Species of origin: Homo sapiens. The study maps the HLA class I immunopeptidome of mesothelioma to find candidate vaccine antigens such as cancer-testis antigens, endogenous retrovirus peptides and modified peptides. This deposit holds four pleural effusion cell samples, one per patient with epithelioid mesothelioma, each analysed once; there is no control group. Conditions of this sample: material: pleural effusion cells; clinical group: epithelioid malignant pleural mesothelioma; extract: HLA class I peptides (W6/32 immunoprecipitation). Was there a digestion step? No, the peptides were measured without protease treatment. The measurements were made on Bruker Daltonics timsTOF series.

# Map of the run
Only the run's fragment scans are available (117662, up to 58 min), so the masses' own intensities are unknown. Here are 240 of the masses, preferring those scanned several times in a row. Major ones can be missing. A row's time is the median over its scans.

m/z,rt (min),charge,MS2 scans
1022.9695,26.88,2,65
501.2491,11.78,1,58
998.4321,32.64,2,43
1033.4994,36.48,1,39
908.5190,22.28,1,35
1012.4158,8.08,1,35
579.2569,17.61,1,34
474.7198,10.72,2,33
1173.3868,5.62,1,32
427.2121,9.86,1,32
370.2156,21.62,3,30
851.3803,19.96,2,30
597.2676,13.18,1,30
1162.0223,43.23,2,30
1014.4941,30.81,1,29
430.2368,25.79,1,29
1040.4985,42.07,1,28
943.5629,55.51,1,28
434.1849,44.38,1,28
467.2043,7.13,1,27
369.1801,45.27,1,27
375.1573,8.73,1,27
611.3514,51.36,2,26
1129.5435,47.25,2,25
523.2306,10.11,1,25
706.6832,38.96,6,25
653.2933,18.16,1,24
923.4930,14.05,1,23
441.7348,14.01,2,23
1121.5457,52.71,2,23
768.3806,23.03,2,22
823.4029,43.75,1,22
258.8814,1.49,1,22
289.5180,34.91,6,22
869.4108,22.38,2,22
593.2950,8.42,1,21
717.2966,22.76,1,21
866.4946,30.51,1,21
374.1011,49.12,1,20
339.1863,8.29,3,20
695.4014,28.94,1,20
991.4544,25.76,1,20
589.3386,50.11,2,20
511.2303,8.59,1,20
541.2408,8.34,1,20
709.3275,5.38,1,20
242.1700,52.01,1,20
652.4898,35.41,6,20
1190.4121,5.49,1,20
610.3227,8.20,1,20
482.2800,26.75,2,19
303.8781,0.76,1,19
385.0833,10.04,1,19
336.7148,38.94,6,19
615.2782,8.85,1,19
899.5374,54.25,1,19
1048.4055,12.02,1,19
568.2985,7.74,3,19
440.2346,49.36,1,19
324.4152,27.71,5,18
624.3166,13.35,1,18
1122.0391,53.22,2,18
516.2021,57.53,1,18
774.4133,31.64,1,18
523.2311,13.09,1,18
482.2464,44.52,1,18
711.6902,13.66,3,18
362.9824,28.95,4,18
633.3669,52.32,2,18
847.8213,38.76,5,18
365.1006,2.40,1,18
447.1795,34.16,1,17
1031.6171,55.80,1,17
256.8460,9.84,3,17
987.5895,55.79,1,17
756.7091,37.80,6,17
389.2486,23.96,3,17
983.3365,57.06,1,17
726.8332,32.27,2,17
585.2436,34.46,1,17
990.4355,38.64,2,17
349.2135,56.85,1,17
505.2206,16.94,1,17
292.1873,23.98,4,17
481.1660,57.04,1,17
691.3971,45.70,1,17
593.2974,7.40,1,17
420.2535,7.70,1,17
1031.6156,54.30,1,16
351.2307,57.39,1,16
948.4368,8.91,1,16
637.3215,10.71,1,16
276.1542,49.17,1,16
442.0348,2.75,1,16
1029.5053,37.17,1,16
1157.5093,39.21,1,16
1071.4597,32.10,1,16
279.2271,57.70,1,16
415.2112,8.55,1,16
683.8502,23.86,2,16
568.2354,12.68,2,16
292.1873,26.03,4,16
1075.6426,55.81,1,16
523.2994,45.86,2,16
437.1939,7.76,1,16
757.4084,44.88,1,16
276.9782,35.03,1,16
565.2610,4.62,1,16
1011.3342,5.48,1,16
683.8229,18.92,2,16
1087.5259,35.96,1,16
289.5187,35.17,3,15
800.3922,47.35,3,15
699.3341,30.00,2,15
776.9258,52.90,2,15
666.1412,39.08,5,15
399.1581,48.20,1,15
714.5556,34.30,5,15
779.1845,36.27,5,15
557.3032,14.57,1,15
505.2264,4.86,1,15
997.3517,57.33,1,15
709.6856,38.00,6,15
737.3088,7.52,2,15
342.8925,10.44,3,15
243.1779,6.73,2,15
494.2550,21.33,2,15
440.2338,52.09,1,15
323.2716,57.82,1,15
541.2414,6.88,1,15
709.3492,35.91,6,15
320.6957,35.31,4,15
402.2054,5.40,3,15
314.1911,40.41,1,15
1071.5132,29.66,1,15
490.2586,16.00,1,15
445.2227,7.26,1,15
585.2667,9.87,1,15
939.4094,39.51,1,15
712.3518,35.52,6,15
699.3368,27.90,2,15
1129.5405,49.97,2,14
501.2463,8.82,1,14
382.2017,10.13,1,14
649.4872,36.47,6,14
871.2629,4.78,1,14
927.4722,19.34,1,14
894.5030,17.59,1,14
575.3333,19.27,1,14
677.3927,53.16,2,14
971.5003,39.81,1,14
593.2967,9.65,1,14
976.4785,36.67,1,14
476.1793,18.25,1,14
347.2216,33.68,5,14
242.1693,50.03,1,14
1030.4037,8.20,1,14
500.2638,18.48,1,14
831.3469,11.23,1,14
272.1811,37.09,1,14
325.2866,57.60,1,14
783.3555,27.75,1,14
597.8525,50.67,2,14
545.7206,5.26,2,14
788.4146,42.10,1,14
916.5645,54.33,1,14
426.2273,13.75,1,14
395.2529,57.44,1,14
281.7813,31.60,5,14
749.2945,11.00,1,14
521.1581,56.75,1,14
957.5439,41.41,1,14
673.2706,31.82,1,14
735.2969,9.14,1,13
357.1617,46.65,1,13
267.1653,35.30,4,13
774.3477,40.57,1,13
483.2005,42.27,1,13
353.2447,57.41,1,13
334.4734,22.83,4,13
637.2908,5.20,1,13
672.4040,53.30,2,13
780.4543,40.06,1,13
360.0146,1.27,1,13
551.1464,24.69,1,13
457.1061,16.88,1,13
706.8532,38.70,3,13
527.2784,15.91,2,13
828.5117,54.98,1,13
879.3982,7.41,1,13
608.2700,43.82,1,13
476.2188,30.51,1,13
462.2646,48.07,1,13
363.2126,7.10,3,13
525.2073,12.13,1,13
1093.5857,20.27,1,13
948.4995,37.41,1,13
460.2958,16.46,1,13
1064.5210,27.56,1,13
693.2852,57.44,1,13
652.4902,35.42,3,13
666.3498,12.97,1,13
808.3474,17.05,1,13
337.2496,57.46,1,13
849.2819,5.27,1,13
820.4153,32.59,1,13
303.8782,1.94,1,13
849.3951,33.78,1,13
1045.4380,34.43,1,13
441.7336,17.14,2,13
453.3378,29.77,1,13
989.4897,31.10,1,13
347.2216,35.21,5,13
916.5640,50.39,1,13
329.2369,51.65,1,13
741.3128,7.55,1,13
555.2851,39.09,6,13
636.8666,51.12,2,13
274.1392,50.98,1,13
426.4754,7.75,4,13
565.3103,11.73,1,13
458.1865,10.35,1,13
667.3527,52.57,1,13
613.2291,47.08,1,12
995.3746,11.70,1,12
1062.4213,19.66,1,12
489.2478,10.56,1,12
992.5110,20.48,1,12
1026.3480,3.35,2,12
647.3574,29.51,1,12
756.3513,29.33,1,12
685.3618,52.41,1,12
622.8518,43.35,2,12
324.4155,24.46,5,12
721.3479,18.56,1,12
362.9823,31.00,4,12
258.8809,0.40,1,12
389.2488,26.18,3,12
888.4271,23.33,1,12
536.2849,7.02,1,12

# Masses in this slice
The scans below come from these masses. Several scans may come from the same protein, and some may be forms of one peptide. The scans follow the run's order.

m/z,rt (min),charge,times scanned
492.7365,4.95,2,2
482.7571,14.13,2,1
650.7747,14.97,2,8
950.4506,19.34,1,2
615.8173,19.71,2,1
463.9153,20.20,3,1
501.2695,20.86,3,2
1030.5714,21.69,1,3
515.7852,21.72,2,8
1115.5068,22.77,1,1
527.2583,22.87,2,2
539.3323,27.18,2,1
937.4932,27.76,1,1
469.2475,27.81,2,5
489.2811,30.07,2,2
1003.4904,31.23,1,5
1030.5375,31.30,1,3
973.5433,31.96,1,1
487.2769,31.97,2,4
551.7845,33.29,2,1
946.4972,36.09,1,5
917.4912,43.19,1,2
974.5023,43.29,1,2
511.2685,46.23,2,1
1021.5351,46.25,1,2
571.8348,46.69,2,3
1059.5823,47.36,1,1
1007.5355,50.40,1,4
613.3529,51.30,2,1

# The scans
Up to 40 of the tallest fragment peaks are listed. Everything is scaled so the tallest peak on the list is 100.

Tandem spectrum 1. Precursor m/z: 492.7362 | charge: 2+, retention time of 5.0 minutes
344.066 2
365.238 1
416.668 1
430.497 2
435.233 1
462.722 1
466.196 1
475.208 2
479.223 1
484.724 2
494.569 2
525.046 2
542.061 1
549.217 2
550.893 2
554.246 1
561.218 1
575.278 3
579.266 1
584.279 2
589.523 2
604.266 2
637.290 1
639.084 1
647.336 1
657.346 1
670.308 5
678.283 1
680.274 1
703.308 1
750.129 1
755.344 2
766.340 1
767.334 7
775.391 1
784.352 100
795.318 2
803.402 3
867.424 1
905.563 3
Plausible peptides:
  TVNSSRSAY (confidence 90%)
Fragment ions: 479.223 = y4-NH3, 670.308 = y6, 766.340 = y7-H2O, 767.334 = y7-NH3, 784.352 = y7, 803.402 = b8

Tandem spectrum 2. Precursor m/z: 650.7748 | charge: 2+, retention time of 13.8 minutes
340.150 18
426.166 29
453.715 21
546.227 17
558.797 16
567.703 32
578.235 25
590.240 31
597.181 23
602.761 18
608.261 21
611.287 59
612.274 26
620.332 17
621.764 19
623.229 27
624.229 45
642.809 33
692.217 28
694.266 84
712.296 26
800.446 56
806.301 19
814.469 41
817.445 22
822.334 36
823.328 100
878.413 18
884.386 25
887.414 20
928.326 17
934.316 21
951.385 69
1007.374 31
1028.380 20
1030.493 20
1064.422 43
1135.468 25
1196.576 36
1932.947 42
Plausible peptides: unassigned

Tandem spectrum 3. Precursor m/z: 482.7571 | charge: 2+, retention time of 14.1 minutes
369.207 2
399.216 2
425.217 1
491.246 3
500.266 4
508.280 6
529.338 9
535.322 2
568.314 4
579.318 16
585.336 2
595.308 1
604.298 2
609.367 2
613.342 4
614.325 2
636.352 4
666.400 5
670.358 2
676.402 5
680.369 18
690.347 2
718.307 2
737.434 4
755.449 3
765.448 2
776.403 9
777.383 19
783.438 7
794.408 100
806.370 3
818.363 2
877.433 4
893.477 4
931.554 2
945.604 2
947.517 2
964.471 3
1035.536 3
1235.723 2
Plausible peptides:
  AVNTARGLY (confidence 99%)
Fragment ions: 508.280 = y4, 579.318 = y5, 585.336 = a6, 613.342 = b6, 670.358 = b7, 680.369 = y6, 755.449 = a8, 776.403 = y7-H2O, 777.383 = y7-NH3, 783.438 = b8, 794.408 = y7, 893.477 = y8

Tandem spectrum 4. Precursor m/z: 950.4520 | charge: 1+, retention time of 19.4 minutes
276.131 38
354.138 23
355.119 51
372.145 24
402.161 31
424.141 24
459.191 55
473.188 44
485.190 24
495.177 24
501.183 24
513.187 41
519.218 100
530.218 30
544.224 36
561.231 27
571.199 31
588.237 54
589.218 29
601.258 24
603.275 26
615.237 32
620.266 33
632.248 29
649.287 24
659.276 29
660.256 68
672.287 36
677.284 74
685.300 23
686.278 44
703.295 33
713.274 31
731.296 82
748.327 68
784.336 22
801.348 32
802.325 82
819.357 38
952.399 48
Plausible peptides:
  FQNESAAAL (confidence 98%)
Fragment ions: 276.131 = b2, 354.138 = internal QNE-H2O, 372.145 = internal QNE, 402.161 = internal NESA, 519.218 = b4, 588.237 = b5-H2O, 589.218 = b5-NH3, 649.287 = a6, 659.276 = b6-H2O, 660.256 = b6-NH3, 677.284 = b6, 731.296 = b7-NH3, 748.327 = b7, 801.348 = b8-H2O, 802.325 = b8-NH3, 819.357 = b8

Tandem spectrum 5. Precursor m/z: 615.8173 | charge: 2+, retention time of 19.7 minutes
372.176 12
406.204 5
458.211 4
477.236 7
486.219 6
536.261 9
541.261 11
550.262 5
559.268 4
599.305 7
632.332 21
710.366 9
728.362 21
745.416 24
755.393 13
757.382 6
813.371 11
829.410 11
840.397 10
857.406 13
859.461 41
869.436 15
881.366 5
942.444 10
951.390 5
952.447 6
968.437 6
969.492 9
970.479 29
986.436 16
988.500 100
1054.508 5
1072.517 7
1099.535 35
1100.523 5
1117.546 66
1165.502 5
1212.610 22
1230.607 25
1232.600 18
Plausible peptides:
  IEENLRNTEL (confidence 99%)
Fragment ions: 372.176 = b3, 458.211 = y4-H2O, 477.236 = b8-NH3^2+, 486.219 = b4, 541.261 = b9-H2O^2+, 550.262 = b9^2+, 559.268 = y9^2+, 599.305 = b5, 632.332 = y5, 745.416 = y6, 755.393 = b6, 859.461 = y7, 869.436 = b7, 970.479 = b8, 988.500 = y8, 1099.535 = b9, 1100.523 = y9-NH3, 1117.546 = y9

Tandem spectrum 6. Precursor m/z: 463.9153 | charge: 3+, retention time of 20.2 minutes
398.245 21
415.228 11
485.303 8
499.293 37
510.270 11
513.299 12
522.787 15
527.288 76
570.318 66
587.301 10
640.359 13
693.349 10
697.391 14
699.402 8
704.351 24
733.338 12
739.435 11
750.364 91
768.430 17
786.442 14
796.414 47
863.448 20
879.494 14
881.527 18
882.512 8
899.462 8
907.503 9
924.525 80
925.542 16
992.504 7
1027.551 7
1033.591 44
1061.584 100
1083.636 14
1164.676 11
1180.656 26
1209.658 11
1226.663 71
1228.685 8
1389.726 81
Plausible peptides:
  RLQELGARHFY (confidence 99%)
Fragment ions: 398.245 = b3, 499.293 = a4, 510.270 = b4-NH3, 522.787 = b9-NH3^2+, 527.288 = b4, 640.359 = b5, 693.349 = y5, 697.391 = b6, 733.338 = y6-NH3, 750.364 = y6, 768.430 = b7, 863.448 = y7, 907.503 = b8-NH3, 924.525 = b8, 925.542 = b8 isotope, 992.504 = y8, 1033.591 = a9, 1061.584 = b9, 1389.726 = p

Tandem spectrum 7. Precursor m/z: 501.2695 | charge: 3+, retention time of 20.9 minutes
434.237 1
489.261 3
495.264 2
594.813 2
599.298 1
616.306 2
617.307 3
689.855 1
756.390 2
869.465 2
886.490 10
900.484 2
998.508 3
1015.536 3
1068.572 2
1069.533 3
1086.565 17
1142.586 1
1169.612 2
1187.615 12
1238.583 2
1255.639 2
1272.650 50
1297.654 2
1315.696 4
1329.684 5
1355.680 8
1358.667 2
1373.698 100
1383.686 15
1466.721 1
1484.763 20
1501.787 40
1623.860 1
Plausible peptides:
  KTWAEIRQQRW (confidence 99%)
Fragment ions: 434.237 = b7-H2O^2+, 489.261 = y3, 495.264 = p-H2O^3+, 599.298 = y4-H2O, 616.306 = b5, 617.307 = y4, 756.390 = y5-NH3, 869.465 = y6-NH3, 886.490 = y6, 998.508 = y7-NH3, 1015.536 = y7, 1068.572 = y8-H2O, 1069.533 = y8-NH3, 1086.565 = y8, 1255.639 = y9-NH3, 1272.650 = y9, 1355.680 = y10-H2O, 1373.698 = y10, 1501.787 = p

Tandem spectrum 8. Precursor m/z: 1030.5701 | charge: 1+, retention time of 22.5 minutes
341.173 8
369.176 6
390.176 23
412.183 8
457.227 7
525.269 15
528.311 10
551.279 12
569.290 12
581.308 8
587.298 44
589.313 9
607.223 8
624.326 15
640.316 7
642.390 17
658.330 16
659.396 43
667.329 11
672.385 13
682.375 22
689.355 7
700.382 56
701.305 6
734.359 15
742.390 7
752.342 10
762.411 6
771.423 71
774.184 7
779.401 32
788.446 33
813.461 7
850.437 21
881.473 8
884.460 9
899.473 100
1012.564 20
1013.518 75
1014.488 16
Plausible peptides:
  IEEKSLAQL (confidence 99%)
Fragment ions: 569.290 = b5-H2O, 587.298 = b5, 659.396 = y6, 672.385 = a6, 682.375 = b6-H2O, 700.382 = b6, 771.423 = b7, 788.446 = y7, 881.473 = b8-H2O, 899.473 = b8, 1012.564 = p-H2O

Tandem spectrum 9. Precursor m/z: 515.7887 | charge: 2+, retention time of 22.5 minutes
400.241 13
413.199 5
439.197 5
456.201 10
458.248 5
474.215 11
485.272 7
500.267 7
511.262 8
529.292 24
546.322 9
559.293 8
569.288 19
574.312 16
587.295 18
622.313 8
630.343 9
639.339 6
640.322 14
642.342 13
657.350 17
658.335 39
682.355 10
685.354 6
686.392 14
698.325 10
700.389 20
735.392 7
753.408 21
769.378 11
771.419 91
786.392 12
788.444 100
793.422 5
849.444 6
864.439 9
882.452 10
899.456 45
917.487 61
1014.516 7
The same neutral mass as scan 8, at another charge and at about the same time. The peaks in common include that scan's b5, b6, b7 and y7.
Plausible peptides:
  IEEKSLAQL (confidence 99%)
Fragment ions: 474.215 = internal EEKS, 500.267 = b4, 569.288 = b5-H2O, 587.295 = b5, 700.389 = b6, 753.408 = b7-H2O, 771.419 = b7, 788.444 = y7, 882.452 = b8-NH3, 917.487 = y8

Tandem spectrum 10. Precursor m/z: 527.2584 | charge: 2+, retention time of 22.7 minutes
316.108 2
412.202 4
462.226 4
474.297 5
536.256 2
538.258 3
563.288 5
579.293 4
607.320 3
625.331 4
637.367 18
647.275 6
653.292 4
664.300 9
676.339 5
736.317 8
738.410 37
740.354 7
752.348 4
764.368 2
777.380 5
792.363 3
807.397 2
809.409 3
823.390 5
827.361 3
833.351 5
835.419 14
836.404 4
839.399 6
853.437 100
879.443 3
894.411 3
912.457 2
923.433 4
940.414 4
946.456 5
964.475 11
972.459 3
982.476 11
Plausible peptides:
  AEDTYRVSL (confidence 99%)
Fragment ions: 316.108 = b3, 474.297 = y4, 637.367 = y5, 736.317 = b6, 738.410 = y6, 807.397 = a7, 835.419 = b7, 836.404 = y7-NH3, 853.437 = y7, 964.475 = y8-H2O, 982.476 = y8

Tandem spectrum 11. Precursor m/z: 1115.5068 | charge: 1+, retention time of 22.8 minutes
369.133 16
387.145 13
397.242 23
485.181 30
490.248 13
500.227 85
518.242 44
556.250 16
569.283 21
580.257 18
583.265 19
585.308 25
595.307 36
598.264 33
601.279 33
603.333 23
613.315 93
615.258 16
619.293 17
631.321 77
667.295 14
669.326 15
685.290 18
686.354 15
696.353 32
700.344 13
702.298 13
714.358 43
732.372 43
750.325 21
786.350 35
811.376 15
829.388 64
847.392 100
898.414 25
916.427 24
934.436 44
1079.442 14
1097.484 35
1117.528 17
Plausible peptides:
  LTDTSLTDSY (confidence 99%)
Fragment ions: 485.181 = y4, 490.248 = a5, 500.227 = b5-H2O, 518.242 = b5, 580.257 = y5-H2O, 598.264 = y5, 603.333 = a6, 613.315 = b6-H2O, 631.321 = b6, 667.295 = y6-H2O, 685.290 = y6, 714.358 = b7-H2O, 732.372 = b7, 786.350 = y7, 829.388 = b8-H2O, 847.392 = b8, 916.427 = b9-H2O, 934.436 = b9, 1097.484 = p-H2O

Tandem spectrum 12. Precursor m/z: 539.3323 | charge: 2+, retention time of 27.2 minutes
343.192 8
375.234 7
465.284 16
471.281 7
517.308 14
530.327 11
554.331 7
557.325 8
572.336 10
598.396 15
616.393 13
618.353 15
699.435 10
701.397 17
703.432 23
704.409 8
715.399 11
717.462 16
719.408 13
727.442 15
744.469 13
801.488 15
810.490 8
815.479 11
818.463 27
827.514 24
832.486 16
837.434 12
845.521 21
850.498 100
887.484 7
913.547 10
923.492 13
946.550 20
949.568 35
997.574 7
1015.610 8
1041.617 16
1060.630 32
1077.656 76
Plausible peptides:
  KVFKLQTTL (confidence 99%)
Fragment ions: 343.192 = internal LQT, 375.234 = b3, 517.308 = internal FKLQ, 530.327 = p-H2O^2+, 557.325 = y5-H2O, 598.396 = b5-H2O, 703.432 = y6, 727.442 = b6-NH3, 744.469 = b6, 827.514 = b7-H2O, 832.486 = y7-H2O, 845.521 = b7, 850.498 = y7, 949.568 = y8, 1077.656 = p

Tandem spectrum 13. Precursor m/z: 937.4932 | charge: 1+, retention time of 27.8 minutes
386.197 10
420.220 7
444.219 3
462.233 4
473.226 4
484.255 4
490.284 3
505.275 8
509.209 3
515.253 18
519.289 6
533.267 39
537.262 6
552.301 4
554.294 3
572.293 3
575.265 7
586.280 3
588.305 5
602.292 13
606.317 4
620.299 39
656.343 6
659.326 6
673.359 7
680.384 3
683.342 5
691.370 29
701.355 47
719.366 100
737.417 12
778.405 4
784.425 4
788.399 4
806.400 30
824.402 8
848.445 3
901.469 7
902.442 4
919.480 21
Plausible peptides:
  AEGKFSVSL (confidence 99%)
Fragment ions: 386.197 = b4, 420.220 = internal GKFS, 462.233 = internal EGKF, 505.275 = a5, 515.253 = b5-H2O, 533.267 = b5, 552.301 = y5, 602.292 = b6-H2O, 620.299 = b6, 680.384 = y6, 691.370 = a7, 701.355 = b7-H2O, 719.366 = b7, 737.417 = y7, 778.405 = a8, 788.399 = b8-H2O, 806.400 = b8, 848.445 = y8-H2O, 919.480 = p-H2O

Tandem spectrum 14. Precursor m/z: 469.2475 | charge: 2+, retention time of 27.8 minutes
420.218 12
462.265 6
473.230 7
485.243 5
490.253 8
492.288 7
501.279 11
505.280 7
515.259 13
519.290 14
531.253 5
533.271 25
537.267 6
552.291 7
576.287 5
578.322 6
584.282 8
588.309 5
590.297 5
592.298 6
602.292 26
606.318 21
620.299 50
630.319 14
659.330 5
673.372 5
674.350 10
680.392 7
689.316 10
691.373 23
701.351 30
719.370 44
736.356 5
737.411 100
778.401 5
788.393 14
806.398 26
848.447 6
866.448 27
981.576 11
Same neutral mass as scan 13, in a different charge state and at about the same time. The peaks in common include scan 13's b5, b6, b7, b8, y5, y6 and y7.
Plausible peptides:
  AEGKFSVSL (confidence 99%)
Fragment ions: 420.218 = internal GKFS, 462.265 = internal KFSV, 505.280 = a5, 515.259 = b5-H2O, 533.271 = b5, 552.291 = y5, 592.298 = a6, 602.292 = b6-H2O, 620.299 = b6, 680.392 = y6, 691.373 = a7, 701.351 = b7-H2O, 719.370 = b7, 737.411 = y7, 778.401 = a8, 788.393 = b8-H2O, 806.398 = b8, 848.447 = y8-H2O, 866.448 = y8

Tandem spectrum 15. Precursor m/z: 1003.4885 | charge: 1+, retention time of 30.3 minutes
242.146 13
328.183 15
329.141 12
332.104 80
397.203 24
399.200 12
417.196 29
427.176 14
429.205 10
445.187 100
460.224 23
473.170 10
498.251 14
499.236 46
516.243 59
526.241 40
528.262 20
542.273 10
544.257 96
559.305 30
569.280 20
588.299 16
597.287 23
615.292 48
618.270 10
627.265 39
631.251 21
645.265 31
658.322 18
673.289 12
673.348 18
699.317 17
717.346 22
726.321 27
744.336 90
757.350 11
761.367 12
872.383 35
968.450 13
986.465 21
Plausible peptides:
  SEDLVAEQL (confidence 99%)
Fragment ions: 242.146 = y2-H2O, 328.183 = internal DLV, 329.141 = internal AEQ, 332.104 = b3, 417.196 = a4, 427.176 = b4-H2O, 445.187 = b4, 460.224 = y4, 526.241 = b5-H2O, 542.273 = y5-NH3, 544.257 = b5, 559.305 = y5, 597.287 = b6-H2O, 615.292 = b6, 726.321 = b7-H2O, 744.336 = b7, 872.383 = b8, 986.465 = p-NH3

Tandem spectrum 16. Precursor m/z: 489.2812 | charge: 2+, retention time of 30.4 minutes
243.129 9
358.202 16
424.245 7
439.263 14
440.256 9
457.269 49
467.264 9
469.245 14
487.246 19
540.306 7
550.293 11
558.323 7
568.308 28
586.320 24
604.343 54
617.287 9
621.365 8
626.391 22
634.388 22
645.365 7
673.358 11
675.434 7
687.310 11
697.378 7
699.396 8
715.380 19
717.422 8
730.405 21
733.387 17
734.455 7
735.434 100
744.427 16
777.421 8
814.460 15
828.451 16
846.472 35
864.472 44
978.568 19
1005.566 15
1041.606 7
Plausible peptides:
  IETGAKVFL (confidence 99%)
Fragment ions: 243.129 = b2, 358.202 = internal TGAK, 634.388 = y6, 699.396 = b7, 717.422 = y7-H2O, 735.434 = y7, 828.451 = b8-H2O, 846.472 = b8, 864.472 = y8

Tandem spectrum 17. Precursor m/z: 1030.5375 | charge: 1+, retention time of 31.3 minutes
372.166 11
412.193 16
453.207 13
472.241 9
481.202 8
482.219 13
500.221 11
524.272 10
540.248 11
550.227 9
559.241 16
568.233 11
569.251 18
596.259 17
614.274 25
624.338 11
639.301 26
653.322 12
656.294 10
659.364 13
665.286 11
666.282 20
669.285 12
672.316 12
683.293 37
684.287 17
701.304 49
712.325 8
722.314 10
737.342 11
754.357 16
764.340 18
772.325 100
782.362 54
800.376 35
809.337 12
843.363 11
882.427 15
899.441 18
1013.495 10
Plausible peptides:
  EEIQNSVVL (confidence 99%)
Fragment ions: 372.166 = b3, 472.241 = a4, 482.219 = b4-H2O, 500.221 = b4, 596.259 = b5-H2O, 614.274 = b5, 659.364 = y6, 683.293 = b6-H2O, 684.287 = b6-NH3, 701.304 = b6, 782.362 = b7-H2O, 800.376 = b7, 882.427 = b8-NH3, 899.441 = b8, 1013.495 = p-NH3

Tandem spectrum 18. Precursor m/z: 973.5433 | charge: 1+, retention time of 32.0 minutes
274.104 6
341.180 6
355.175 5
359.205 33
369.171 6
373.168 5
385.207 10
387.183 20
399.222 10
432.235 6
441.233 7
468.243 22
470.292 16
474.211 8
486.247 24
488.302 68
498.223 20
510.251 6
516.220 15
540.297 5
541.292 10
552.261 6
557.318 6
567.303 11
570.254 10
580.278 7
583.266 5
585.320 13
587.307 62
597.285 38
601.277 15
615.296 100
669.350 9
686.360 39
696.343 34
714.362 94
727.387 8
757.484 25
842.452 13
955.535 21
Plausible peptides:
  SEGIVEVKL (confidence 99%)
Fragment ions: 274.104 = b3, 369.171 = b4-H2O, 387.183 = b4, 399.222 = internal EGIV, 468.243 = b5-H2O, 470.292 = y4-H2O, 486.247 = b5, 488.302 = y4, 587.307 = a6, 597.285 = b6-H2O, 615.296 = b6, 686.360 = a7, 696.343 = b7-H2O, 714.362 = b7, 757.484 = y7, 842.452 = b8, 955.535 = p-H2O

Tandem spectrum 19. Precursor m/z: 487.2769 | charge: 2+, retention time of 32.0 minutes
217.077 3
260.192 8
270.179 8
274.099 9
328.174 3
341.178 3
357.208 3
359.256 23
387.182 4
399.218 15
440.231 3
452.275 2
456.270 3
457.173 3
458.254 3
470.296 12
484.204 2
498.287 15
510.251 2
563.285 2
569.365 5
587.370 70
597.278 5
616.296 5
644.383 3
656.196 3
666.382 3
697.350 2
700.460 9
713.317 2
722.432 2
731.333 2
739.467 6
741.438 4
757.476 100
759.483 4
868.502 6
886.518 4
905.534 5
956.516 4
Same neutral mass as scan 18, in a different charge state and at about the same time. Recurring here: scan 18's b3, b4 and y7.
Plausible peptides:
  SEGIVEVKL (confidence 99%)
Fragment ions: 217.077 = b2, 260.192 = y2, 270.179 = internal GIV, 274.099 = b3, 357.208 = internal EVK, 359.256 = y3, 387.182 = b4, 399.218 = internal EGIV, 456.270 = internal VEVK, 470.296 = y4-H2O, 569.365 = y5-H2O, 587.370 = y5, 597.278 = b6-H2O, 700.460 = y6, 739.467 = y7-H2O, 757.476 = y7, 868.502 = y8-H2O, 886.518 = y8

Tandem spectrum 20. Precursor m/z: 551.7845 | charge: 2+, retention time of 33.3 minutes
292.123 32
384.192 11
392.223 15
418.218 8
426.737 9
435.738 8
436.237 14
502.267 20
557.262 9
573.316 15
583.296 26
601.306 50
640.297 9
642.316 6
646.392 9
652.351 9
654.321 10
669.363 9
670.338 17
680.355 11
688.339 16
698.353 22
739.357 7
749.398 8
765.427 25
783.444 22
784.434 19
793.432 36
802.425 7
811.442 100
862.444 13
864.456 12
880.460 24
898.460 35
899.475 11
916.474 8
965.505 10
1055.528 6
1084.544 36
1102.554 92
Plausible peptides:
  HTKSFPISW (confidence 99%)
Fragment ions: 292.123 = y2, 436.237 = b4-H2O, 502.267 = y4, 573.316 = a5, 583.296 = b5-H2O, 601.306 = b5, 680.355 = b6-H2O, 698.353 = b6, 783.444 = a7, 784.434 = a7 isotope, 793.432 = b7-H2O, 811.442 = b7, 864.456 = y7, 880.460 = b8-H2O, 898.460 = b8, 899.475 = b8 isotope, 965.505 = y8, 1102.554 = p

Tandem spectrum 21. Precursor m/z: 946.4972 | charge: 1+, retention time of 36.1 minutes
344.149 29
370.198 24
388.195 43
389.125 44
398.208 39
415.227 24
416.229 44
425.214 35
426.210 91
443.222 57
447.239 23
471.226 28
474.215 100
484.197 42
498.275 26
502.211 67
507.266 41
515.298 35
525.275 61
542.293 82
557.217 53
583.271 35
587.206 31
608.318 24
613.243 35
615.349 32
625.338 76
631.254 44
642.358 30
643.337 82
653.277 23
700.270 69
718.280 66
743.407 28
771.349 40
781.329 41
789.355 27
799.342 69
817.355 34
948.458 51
Plausible peptides:
  ATNGVVVTW (confidence 90%)
Fragment ions: 344.149 = b4, 415.227 = a5, 425.214 = b5-H2O, 426.210 = b5-NH3, 443.222 = b5, 525.275 = b6-NH3, 542.293 = b6, 642.358 = y6-H2O

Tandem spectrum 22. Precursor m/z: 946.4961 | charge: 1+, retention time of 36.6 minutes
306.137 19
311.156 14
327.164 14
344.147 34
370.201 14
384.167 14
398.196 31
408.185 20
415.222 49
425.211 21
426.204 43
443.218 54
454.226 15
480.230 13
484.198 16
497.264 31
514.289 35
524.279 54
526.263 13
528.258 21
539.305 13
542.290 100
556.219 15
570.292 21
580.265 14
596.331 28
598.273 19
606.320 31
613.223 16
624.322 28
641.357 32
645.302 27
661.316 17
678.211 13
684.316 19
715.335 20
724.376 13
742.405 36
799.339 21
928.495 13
The same precursor as scan 21 and at about the same time. Shared peaks include scan 21's b4, b5 and b6.
Plausible peptides:
  ATNGVVVTW (confidence 99%)
Fragment ions: 306.137 = y2, 344.147 = b4, 370.201 = internal NGVV, 415.222 = a5, 425.211 = b5-H2O, 426.204 = b5-NH3, 443.218 = b5, 514.289 = a6, 524.279 = b6-H2O, 542.290 = b6, 624.322 = b7-NH3, 641.357 = b7, 724.376 = b8-H2O, 742.405 = b8, 928.495 = p-H2O

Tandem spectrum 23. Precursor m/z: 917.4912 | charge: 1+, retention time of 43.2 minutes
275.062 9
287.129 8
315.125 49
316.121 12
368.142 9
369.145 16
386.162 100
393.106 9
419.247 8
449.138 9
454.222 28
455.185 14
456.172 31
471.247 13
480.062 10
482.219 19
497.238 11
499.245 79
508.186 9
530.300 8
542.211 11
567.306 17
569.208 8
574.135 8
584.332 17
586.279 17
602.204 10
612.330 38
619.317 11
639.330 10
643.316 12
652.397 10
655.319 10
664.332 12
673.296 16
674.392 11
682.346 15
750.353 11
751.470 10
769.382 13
Plausible peptides:
  NEAAILSSL (confidence 99%)
Fragment ions: 287.129 = a3, 315.125 = b3, 369.145 = b4-NH3, 386.162 = b4, 419.247 = y4, 471.247 = a5, 482.219 = b5-NH3, 499.245 = b5, 584.332 = a6, 612.330 = b6, 674.392 = y7, 682.346 = b7-NH3

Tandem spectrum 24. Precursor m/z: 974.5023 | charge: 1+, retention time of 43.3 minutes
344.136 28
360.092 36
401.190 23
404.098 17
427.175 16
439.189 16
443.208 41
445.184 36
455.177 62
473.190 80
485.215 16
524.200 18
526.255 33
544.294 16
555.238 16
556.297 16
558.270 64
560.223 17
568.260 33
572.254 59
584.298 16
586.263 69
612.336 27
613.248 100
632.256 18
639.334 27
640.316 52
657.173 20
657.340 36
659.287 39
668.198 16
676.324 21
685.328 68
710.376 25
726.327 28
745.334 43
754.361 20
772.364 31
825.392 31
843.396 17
Plausible peptides:
  IEDDLVSAL (confidence 90%)
Fragment ions: 344.136 = internal DDL, 360.092 = internal EDD, 443.208 = internal DDLV, 445.184 = a4, 455.177 = b4-H2O, 473.190 = b4, 558.270 = a5, 568.260 = b5-H2O, 586.263 = b5, 657.340 = a6, 685.328 = b6, 754.361 = b7-H2O, 772.364 = b7, 825.392 = b8-H2O, 843.396 = b8

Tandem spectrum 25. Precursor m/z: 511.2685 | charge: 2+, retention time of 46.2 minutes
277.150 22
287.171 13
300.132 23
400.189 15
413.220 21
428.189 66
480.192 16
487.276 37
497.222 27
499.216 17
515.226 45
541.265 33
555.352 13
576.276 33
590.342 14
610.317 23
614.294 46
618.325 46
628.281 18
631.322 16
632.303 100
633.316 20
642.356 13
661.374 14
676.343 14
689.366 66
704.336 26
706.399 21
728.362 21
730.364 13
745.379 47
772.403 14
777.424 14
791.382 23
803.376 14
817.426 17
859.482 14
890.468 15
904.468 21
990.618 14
Plausible peptides:
  LYLPMAQSV (confidence 99%)
Fragment ions: 277.150 = b2, 300.132 = internal PMA, 413.220 = internal LPMA, 428.189 = internal PMAQ, 487.276 = b4, 515.226 = internal PMAQS, 614.294 = y6-H2O, 618.325 = b5, 632.303 = y6, 633.316 = y6 isotope, 661.374 = a6, 689.366 = b6, 728.362 = y7-NH3, 745.379 = y7, 817.426 = b7, 890.468 = y8-H2O, 904.468 = b8

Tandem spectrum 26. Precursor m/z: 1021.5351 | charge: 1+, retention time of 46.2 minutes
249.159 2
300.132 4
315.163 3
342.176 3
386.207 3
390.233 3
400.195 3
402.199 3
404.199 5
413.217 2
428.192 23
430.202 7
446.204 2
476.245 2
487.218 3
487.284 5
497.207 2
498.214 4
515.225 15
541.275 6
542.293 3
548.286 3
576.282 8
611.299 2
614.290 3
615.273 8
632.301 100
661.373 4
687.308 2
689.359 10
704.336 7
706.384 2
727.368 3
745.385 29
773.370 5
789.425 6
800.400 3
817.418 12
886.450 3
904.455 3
Same neutral mass as scan 25, at another charge and at about the same time. Recurring here: that scan's b4, b6, b7, b8, y6 and y7.
Plausible peptides:
  LYLPMAQSV (confidence 99%)
Fragment ions: 249.159 = a2, 300.132 = internal PMA, 315.163 = y3-H2O, 342.176 = internal LPM, 390.233 = b3, 413.217 = internal LPMA, 428.192 = internal PMAQ, 487.284 = b4, 515.225 = internal PMAQS, 614.290 = y6-H2O, 615.273 = y6-NH3, 632.301 = y6, 661.373 = a6, 689.359 = b6, 727.368 = y7-H2O, 745.385 = y7, 789.425 = a7, 800.400 = b7-NH3, 817.418 = b7, 886.450 = b8-H2O, 904.455 = b8

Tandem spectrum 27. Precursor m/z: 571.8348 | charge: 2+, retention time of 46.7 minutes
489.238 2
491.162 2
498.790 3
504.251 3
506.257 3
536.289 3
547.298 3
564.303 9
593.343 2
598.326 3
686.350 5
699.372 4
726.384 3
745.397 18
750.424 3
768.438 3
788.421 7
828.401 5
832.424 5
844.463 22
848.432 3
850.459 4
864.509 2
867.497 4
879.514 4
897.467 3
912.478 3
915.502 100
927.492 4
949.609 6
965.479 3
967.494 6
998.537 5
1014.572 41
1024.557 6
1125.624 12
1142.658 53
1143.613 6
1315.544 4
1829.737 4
Plausible peptides:
  KVAVFRYLF (confidence 99%)
Fragment ions: 598.326 = y4, 745.397 = y5, 844.463 = y6, 864.509 = b7, 915.502 = y7, 1014.572 = y8, 1142.658 = p

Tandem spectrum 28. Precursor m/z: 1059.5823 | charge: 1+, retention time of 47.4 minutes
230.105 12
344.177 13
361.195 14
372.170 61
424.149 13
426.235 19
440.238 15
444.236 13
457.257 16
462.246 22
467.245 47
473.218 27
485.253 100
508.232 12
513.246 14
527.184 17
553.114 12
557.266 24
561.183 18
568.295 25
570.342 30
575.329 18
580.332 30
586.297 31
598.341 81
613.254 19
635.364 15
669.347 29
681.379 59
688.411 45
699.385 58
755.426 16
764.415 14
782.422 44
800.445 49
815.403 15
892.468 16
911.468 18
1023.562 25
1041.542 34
Plausible peptides:
  EEILLTTQL (confidence 99%)
Fragment ions: 230.105 = internal TQ, 344.177 = a3, 361.195 = y3, 372.170 = b3, 444.236 = y4-H2O, 457.257 = a4, 462.246 = y4, 467.245 = b4-H2O, 485.253 = b4, 570.342 = a5, 575.329 = y5, 580.332 = b5-H2O, 598.341 = b5, 681.379 = b6-H2O, 688.411 = y6, 699.385 = b6, 782.422 = b7-H2O, 800.445 = b7, 911.468 = b8-NH3, 1041.542 = p-H2O

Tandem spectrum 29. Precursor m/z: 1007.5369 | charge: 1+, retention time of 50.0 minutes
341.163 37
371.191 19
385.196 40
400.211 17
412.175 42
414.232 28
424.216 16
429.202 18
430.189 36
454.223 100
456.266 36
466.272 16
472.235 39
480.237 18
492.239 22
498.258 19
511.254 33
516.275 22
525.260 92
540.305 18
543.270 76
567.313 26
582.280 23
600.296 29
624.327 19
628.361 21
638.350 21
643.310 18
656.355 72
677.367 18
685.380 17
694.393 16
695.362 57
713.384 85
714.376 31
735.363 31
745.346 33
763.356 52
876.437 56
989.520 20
Plausible peptides:
  AEIASALGYL (confidence 99%)
Fragment ions: 385.196 = b4, 454.223 = b5-H2O, 472.235 = b5, 525.260 = b6-H2O, 543.270 = b6, 628.361 = a7, 638.350 = b7-H2O, 656.355 = b7, 685.380 = a8, 695.362 = b8-H2O, 713.384 = b8, 714.376 = b8 isotope, 876.437 = b9, 989.520 = p-H2O

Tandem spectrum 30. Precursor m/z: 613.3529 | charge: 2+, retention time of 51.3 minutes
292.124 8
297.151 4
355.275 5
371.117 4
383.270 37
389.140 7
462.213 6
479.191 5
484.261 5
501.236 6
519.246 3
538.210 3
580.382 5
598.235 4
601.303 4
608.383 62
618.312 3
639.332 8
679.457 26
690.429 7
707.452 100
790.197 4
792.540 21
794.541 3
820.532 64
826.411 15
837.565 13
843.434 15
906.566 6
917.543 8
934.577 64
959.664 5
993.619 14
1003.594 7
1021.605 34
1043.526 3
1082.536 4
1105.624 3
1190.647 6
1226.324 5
Plausible peptides:
  RLLPQVLNSW (confidence 99%)
Fragment ions: 292.124 = y2, 355.275 = a3, 383.270 = b3, 389.140 = y3-NH3, 501.236 = y4-H2O, 519.246 = y4, 580.382 = a5, 601.303 = y5-NH3, 608.383 = b5, 618.312 = y5, 639.332 = internal PQVLNS, 679.457 = a6, 690.429 = b6-NH3, 707.452 = b6, 792.540 = a7, 820.532 = b7, 826.411 = y7-NH3, 843.434 = y7, 917.543 = b8-NH3, 934.577 = b8, 993.619 = a9, 1003.594 = b9-H2O, 1021.605 = b9

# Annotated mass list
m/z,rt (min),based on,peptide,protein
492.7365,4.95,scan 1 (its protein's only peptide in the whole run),TVNSSRSAY,RAD9A (rests on one peptide)
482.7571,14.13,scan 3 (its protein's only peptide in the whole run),AVNTARGLY,STX10 (rests on one peptide)
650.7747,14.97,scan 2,unassigned,-
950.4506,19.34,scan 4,FQNESAAAL,IPO9
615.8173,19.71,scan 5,IEENLRNTEL,TANC1
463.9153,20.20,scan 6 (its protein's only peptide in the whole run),RLQELGARHFY,MTRR (rests on one peptide)
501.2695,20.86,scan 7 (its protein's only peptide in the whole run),KTWAEIRQQRW,MAP7D1 (rests on one peptide)
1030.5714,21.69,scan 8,IEEKSLAQL,PIEZO1
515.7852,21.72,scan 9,IEEKSLAQL,PIEZO1
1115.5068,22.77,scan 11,LTDTSLTDSY,PAN3
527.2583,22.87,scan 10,AEDTYRVSL,TANC1
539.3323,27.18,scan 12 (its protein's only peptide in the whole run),KVFKLQTTL,TOP2B (rests on one peptide)
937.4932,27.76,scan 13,AEGKFSVSL,CFI
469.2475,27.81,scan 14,AEGKFSVSL,CFI
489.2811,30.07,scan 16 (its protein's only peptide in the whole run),IETGAKVFL,KHDC4 (rests on one peptide)
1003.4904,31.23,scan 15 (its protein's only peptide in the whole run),SEDLVAEQL,RGL1 (rests on one peptide)
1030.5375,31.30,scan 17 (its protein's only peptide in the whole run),EEIQNSVVL,ZFYVE16 (rests on one peptide)
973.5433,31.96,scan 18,SEGIVEVKL,CFI
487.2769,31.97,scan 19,SEGIVEVKL,CFI
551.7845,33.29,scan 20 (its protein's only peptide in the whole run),HTKSFPISW,ABHD15 (rests on one peptide)
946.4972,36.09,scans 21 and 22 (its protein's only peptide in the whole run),ATNGVVVTW,WDR24 (rests on one peptide)
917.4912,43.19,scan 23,NEAAILSSL,IPO11
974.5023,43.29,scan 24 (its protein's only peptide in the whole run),IEDDLVSAL,PUS1 (rests on one peptide)
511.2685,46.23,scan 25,LYLPMAQSV,DAZAP2
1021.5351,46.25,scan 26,LYLPMAQSV,DAZAP2
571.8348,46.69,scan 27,KVAVFRYLF,PIEZO1
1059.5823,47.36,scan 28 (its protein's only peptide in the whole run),EEILLTTQL,WHAMM (rests on one peptide)
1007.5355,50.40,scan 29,AEIASALGYL,SGK1 (or a close relative)
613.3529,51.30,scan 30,RLLPQVLNSW,PELP1

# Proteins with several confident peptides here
- Scans 5 and 10: 2 peptides of Protein TANC1 (TANC1, Q9C0D5). These scans cover residues 48-56 and 395-404 of its 1861 residues.
- Scans 8, 9 and 27: 2 peptides of Piezo-type mechanosensitive ion channel component 1 (PIEZO1, Q92508). These scans cover residues 1159-1167 and 1342-1350 of its 2521 residues.
- Scans 13, 14, 18 and 19: 2 peptides of Complement factor I (CFI, P05156). These scans cover residues 108-116 and 123-131 of its 583 residues.